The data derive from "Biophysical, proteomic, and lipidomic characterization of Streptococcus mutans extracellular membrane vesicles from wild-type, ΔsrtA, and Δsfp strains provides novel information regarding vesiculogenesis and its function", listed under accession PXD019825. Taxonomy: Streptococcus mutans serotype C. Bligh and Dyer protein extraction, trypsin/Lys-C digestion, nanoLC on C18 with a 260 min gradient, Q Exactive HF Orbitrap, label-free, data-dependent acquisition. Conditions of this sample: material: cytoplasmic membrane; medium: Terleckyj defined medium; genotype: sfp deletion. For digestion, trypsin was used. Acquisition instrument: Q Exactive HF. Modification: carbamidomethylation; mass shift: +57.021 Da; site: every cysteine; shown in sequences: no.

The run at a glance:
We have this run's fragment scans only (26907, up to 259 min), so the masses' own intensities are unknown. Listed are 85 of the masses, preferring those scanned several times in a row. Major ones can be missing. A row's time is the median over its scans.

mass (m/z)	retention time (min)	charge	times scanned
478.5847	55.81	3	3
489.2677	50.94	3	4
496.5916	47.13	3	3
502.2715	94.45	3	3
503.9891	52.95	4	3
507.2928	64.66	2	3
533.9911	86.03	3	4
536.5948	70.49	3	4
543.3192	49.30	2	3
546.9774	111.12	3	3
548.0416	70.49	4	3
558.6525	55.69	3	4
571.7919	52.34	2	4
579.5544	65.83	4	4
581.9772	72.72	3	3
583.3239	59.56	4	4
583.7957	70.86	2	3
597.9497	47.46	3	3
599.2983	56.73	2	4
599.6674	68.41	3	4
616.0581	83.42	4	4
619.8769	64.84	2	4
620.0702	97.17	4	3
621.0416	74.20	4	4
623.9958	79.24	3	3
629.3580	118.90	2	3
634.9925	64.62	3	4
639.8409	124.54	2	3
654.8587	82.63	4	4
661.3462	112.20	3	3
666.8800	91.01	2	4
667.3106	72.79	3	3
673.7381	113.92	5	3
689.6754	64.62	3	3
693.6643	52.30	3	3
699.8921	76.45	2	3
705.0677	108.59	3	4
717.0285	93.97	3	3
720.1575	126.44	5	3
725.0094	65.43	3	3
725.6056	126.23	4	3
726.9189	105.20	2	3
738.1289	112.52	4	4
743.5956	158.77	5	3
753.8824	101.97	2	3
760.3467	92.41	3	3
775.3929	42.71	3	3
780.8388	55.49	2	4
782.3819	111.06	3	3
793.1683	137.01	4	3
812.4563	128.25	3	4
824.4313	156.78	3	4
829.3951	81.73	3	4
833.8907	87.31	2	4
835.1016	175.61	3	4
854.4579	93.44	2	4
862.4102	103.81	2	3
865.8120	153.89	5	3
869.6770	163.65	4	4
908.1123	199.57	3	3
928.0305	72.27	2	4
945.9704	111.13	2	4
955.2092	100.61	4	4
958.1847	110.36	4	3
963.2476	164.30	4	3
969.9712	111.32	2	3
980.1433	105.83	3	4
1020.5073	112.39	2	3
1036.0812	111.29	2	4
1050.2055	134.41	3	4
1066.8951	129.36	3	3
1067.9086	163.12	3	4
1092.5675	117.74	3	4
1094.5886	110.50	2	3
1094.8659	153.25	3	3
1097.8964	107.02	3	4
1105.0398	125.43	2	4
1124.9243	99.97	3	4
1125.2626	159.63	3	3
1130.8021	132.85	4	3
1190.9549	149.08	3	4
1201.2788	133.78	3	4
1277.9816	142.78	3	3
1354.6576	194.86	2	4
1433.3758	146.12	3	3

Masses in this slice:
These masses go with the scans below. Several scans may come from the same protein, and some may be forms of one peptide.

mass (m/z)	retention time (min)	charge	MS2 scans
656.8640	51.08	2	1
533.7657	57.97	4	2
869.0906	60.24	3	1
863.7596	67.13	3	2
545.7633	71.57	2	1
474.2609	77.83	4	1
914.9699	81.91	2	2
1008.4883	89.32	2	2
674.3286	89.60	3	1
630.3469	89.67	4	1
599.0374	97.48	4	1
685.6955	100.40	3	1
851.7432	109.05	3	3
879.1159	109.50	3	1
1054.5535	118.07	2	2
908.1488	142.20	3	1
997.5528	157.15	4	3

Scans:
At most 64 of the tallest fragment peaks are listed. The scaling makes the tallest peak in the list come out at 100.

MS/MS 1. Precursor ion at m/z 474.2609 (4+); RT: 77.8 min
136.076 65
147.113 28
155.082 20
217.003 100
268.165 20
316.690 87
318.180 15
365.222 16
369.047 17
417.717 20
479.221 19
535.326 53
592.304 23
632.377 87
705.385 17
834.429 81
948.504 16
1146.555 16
Assigned peaks: y1 +K = 147.11, y3 +FA = 365.22, y5 +GI = 535.33, y5²⁺ = 268.17, y6 +P = 632.38, y6²⁺ = 316.69, b4 = 479.22, b5 +I = 592.30, b6 +I = 705.39, b7 +E = 834.43, b7²⁺ = 417.72, internal-PG = 155.08, internal-GIF = 318.18
Candidate peptides:
#1 FGHHIIEIESVPGIFAK, probability 99%

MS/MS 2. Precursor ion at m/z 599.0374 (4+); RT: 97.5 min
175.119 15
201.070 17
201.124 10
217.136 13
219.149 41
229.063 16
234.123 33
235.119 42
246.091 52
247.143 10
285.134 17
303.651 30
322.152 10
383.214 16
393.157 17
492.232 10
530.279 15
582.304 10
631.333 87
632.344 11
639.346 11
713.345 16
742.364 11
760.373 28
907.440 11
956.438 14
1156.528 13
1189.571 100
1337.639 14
Assigned peaks: y1 +R = 175.12, y3 +AH = 383.21, y4 +F = 530.28, y5 +T = 631.33, y6 +E = 760.37, y7 +F = 907.44, y10 +PAN = 1189.57, b2 +MN = 246.09, b3 +F = 393.16, b4 +V = 492.23, y6-H2O = 742.36, b2-NH3 = 229.06, internal-IS = 201.12, internal-FV-CO = 219.15, internal-PH = 235.12, internal-FV = 247.14, internal-HF = 285.13, internal-SPH = 322.15
Candidate peptides:
#1 MNFVMISPHFPANFETFAHR, probability 99%

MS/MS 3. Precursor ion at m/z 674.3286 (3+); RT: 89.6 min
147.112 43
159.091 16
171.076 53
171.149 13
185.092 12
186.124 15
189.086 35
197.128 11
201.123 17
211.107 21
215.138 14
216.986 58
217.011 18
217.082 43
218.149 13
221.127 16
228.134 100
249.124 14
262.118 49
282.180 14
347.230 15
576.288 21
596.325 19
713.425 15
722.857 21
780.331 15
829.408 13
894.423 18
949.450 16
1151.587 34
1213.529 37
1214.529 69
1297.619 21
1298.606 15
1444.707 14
Assigned peaks: y1 +K = 147.11, y3 +SI = 347.23, y8 = 949.45, y12 = 1444.71, y12²⁺ = 722.86, y14²⁺ +NV = 829.41, b2 +TD = 217.08, y15-NH3²⁺ = 894.42, a2 = 189.09
Candidate peptides:
#1 TDFNVFGYKNEDMLSIK, probability 90%

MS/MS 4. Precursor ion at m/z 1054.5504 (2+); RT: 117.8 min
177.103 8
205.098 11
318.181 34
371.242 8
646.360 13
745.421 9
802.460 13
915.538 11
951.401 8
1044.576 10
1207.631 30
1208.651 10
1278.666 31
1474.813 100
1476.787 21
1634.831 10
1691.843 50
Assigned peaks: y3 +PVR = 371.24, y6 +GFA = 646.36, y7 +V = 745.42, y8 +G = 802.46, y9 +L = 915.54, y10 +E = 1044.58, y11 +Y = 1207.63, y12 +A = 1278.67, y14 +PV = 1474.81, y15 +C = 1634.83, y16 +G = 1691.84, b2 +GF = 205.10, b3 +I = 318.18, a2 = 177.10
Candidate peptides:
#1 GFIVGCPVAYELGVGFAPVR, probability 99%

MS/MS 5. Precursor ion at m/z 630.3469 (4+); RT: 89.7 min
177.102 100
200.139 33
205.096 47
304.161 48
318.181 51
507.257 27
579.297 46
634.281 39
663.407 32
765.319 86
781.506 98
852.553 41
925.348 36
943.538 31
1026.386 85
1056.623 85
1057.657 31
Against scan 4, the neutral mass is about 410.27 Da heavier. Recurring here: scan 4's b2 and b3. Shifted by that mass: scan 4's y3 to 781.51 (y7 here), y6 to 1056.62 (y10 here).
Assigned peaks: y7 = 781.51, y8 +A = 852.55, y10 +GF = 1056.62, y13²⁺ +LGV = 663.41, b2 +GF = 205.10, b3 +I = 318.18, a2 = 177.10
Candidate peptides:
#1 GFIVGCPVAYELGVGFAPVRKPGK, probability 90%

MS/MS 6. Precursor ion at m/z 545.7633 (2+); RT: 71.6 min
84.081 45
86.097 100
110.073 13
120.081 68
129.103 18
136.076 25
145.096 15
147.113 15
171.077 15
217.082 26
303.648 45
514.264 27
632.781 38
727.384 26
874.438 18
Against scan 3, this peptide measures about 930.45 Da lighter. Shared peaks include that scan's b2 and y1. Moved by the same mass: scan 3's y12 to 514.26 (y4 here).
Assigned peaks: y1 +K = 147.11, y4 +FGY = 514.26, y6 +NV = 727.38, y7 +F = 874.44, b2 +TD = 217.08, y1-H2O = 129.10, imm. K-NH3 = 84.08, imm. F = 120.08, imm. Y = 136.08
Candidate peptides:
#1 TDFNVFGYK, probability 99%

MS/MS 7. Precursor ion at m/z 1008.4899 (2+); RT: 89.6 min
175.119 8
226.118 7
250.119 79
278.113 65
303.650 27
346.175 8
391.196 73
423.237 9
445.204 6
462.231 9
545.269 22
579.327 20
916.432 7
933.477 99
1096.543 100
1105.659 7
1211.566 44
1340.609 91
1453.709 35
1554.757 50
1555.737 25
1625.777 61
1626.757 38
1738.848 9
Assigned peaks: y1 +R = 175.12, y3 +TF = 423.24, y5 +GV = 579.33, y8 +PQE = 933.48, y9 +Y = 1096.54, y10 +D = 1211.57, y11 +E = 1340.61, y12 +I = 1453.71, y13 +T = 1554.76, y14 +A = 1625.78, y15 +I = 1738.85, b2 +NY = 278.11, b3 +I = 391.20, b4 +A = 462.23, b4-NH3 = 445.20, b5-H2O = 545.27, a2 = 250.12, internal-PQ = 226.12
Candidate peptides:
#1 NYIATIEDYPQEGVTFR, probability 99%

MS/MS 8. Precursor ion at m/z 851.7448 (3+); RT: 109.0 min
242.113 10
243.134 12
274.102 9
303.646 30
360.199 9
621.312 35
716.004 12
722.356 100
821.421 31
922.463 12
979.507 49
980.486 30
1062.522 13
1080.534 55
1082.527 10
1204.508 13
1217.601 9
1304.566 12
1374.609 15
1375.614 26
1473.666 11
Assigned peaks: y3 +GQR = 360.20, y5 +FN = 621.31, y6 +T = 722.36, y7 +V = 821.42, y8 +T = 922.46, y9 +G = 979.51, y10 +T = 1080.53, y10-H2O = 1062.52
Candidate peptides:
#1 GEWFLFDHNGVAVTGTVTFNGQR selected as M+1, probability 90%

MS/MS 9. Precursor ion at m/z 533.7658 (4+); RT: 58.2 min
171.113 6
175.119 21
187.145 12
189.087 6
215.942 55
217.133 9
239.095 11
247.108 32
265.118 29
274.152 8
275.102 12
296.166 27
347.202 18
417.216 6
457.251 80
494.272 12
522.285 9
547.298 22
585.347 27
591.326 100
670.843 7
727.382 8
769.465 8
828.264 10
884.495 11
Assigned peaks: y1 +R = 175.12, y4 +PGQ = 457.25, y5 +K = 585.35, y7 +AI = 769.47, y8 +D = 884.50, y12²⁺ = 670.84, y13²⁺ +L = 727.38, b2-H2O = 275.10, a2 = 265.12
Candidate peptides:
#1 EYGIDTLTM(ox)HADAIKPGQR, probability 90%

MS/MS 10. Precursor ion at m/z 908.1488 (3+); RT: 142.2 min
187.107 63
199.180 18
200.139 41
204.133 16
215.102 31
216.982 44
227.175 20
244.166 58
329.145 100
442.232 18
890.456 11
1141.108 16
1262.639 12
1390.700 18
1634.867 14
Assigned peaks: y2 +PK = 244.17, y12 = 1262.64, y13 +K = 1390.70, y15 +PF = 1634.87, y21²⁺ = 1141.11, b2 +DV = 215.10, b3 +N = 329.15, b4 +I = 442.23, a2 = 187.11, internal-II-CO = 199.18, internal-II = 227.18
Candidate peptides:
#1 DVNIITAFITPFKEDGSIN(deam)FAALPK, probability 75%

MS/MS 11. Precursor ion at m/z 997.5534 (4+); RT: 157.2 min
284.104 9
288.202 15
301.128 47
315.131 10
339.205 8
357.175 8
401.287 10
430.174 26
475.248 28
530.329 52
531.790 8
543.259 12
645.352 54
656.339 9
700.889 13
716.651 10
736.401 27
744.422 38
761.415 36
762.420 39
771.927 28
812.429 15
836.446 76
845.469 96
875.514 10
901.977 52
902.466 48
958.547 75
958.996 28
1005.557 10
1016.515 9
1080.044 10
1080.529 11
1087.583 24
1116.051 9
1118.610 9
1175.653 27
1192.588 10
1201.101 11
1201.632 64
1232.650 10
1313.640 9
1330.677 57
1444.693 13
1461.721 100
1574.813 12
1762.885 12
Assigned peaks: no ion series assigned
Candidate peptides: unidentified

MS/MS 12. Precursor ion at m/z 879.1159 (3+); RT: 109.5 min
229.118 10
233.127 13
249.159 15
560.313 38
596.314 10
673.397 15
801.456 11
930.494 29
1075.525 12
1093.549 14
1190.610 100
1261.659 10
Assigned peaks: y5 = 560.31, y6 +L = 673.40, y7 +Q = 801.46, y8 +E = 930.49, y9 +Y = 1093.55, y10 +P = 1190.61, y11 +A = 1261.66, b10 = 1075.53, a2 = 249.16
Candidate peptides:
#1 LYENGINTLGIADAPYEQLSQGLR, probability 90%

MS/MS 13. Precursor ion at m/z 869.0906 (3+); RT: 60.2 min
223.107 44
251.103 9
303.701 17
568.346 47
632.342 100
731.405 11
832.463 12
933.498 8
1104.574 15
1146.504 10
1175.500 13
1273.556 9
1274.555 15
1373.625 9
Assigned peaks: y5 = 632.34, y6 +V = 731.41, y7 +T = 832.46, y8 +T = 933.50, y10 +GN = 1104.57, b2 +SY = 251.10, b11 = 1175.50, b12 +V = 1274.56, b13 +V = 1373.63, y5-CH4SO = 568.35, a2 = 223.11
Candidate peptides:
#1 SYN(deam)DIAGHSTQVVQGNTTVPM(ox)LQK, probability 55%
#2 SYNDIAGHSTQ(deam)VVQGNTTVPM(ox)LQK, probability 25%
Positional isomers that this scan does not fully resolve.

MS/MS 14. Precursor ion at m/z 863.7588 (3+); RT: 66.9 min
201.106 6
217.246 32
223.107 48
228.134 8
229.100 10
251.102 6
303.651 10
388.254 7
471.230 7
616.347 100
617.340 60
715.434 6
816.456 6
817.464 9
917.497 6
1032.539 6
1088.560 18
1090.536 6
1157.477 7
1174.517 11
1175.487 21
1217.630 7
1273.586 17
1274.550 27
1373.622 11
Assigned peaks: y3 +LQK = 388.25, y5 +PM = 616.35, y7 +TV = 816.46, y8 +T = 917.50, y10 +GN = 1088.56, b2 +SY = 251.10, b11 = 1175.49, b12 +V = 1274.55, b13 +V = 1373.62, b11-H2O = 1157.48, a2 = 223.11, internal-QV = 228.13, internal-PM = 229.10
Candidate peptides:
#1 SYN(deam)DIAGHSTQVVQGNTTVPMLQK, probability 55%
#2 SYNDIAGHSTQ(deam)VVQGNTTVPMLQK, probability 30%
Positional isomers that this scan does not fully resolve.

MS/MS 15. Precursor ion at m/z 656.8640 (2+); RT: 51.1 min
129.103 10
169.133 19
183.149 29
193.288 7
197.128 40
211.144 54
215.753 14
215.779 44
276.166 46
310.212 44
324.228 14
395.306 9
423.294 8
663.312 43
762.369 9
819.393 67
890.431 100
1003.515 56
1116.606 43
Assigned peaks: y2 +TR = 276.17, y7 = 762.37, y8 +G = 819.39, y9 +A = 890.43, y10 +I = 1003.52, y11 +L = 1116.61, b2 +VP = 197.13, b3 +L = 310.21, b4 +I = 423.29, a2 = 169.13, internal-PL-CO = 183.15, internal-PL = 211.14, internal-PLI = 324.23
Candidate peptides:
#1 VPLIAGVGTNDTR, probability 99%

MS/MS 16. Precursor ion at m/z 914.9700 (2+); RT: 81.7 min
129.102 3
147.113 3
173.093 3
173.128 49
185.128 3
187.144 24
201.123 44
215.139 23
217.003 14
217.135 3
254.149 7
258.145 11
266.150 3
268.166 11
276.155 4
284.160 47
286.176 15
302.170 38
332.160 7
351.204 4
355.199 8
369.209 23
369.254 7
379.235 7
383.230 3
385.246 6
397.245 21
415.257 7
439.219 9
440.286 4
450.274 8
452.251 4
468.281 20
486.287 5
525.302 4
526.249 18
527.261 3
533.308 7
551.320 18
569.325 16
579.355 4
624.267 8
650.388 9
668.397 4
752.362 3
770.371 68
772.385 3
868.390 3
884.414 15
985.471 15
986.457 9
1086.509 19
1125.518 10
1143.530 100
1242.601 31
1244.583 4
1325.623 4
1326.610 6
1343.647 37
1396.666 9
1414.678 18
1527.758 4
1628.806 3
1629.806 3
Assigned peaks: y1 +K = 147.11, y2 +E = 276.16, y3 +Y = 439.22, y4 +S = 526.25, y6 +PF = 770.37, y7 +N = 884.41, y8 +T = 985.47, y9 +T = 1086.51, y10 +G = 1143.53, y11 +V = 1242.60, y12 +T = 1343.65, y13 +A = 1414.68, y14 +L = 1527.76, y15 +T = 1628.81, b2 +TV = 201.12, b3 +T = 302.17, b4 +L = 415.26, b5 +A = 486.29, y1-H2O = 129.10, y2-H2O = 258.15, y6-H2O = 752.36, y10-H2O = 1125.52, y12-H2O = 1325.62, y12-NH3 = 1326.61, y13-H2O = 1396.67, b3-H2O = 284.16, b4-H2O = 397.25, b5-H2O = 468.28, b6-H2O = 569.33, b7-H2O = 668.40, a2 = 173.13, internal-AT = 173.09, internal-LA = 185.13, internal-TL-CO = 187.14, internal-TL = 215.14, internal-TLA-H2O = 268.17, internal-TLA = 286.18, internal-PFS = 332.16, internal-VTLA = 385.25, internal-PFSYE = 624.27, y15 isotope = 1629.81
Candidate peptides:
#1 TVTLATVGTTNPFSYEK, probability 99%

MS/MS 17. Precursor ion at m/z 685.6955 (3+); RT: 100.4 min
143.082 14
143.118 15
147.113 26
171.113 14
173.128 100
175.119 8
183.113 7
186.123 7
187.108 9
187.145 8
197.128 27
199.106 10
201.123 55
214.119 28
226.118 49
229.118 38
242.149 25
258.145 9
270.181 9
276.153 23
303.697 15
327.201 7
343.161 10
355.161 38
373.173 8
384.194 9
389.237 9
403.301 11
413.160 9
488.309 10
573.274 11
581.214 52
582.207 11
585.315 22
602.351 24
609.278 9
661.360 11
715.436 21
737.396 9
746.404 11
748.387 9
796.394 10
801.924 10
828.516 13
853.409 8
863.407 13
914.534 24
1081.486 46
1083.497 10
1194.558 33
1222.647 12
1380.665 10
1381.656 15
Assigned peaks: no ion series assigned
Candidate peptides: not identified

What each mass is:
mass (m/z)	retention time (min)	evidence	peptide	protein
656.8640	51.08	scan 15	VPLIAGVGTNDTR	dapA
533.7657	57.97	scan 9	EYGIDTLTM(ox)HADAIKPGQR	apt
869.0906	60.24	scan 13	SYN(deam)DIAGHSTQVVQGNTTVPM(ox)LQK (uncertain)	Amino acid ABC transporter substrate-binding protein (A0AAX1K2E1), if the peptide is right
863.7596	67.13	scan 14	SYN(deam)DIAGHSTQVVQGNTTVPMLQK (uncertain)	Amino acid ABC transporter substrate-binding protein (A0AAX1K2E1), if the peptide is right
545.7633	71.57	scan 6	TDFNVFGYK	ATP-grasp domain-containing protein (Q8DTL4)
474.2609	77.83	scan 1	FGHHIIEIESVPGIFAK	ATP-grasp domain-containing protein (Q8DTL4)
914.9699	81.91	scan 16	TVTLATVGTTNPFSYEK	Amino acid ABC transporter substrate-binding protein (A0AAX1K2E1)
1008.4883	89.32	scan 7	NYIATIEDYPQEGVTFR	apt
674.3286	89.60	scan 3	TDFNVFGYKNEDMLSIK	ATP-grasp domain-containing protein (Q8DTL4)
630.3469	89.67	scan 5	GFIVGCPVAYELGVGFAPVRKPGK	apt
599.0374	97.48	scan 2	MNFVMISPHFPANFETFAHR	ATP-grasp domain-containing protein (Q8DTL4)
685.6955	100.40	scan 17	unknown	-
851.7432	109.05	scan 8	GEWFLFDHNGVAVTGTVTFNGQR selected as M+1	gtfC
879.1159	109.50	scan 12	LYENGINTLGIADAPYEQLSQGLR	a variant or close relative of ATP-grasp domain-containing protein (Q8DTL4)
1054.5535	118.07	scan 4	GFIVGCPVAYELGVGFAPVR	apt
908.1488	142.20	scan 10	DVNIITAFITPFKEDGSIN(deam)FAALPK (uncertain)	dapA, if the peptide is right
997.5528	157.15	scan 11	unknown	-

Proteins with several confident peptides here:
- Scans 1, 2, 3, 6 and 12: 5 peptides of ATP-grasp domain-containing protein (SMU_1321c, Q8DTL4) or of its close relatives.
- Scans 4, 5, 7 and 9: 4 peptides of Adenine phosphoribosyltransferase (apt, Q8DT95). These scans cover residues 5-21, 59-82 and 95-113 of its 172 residues.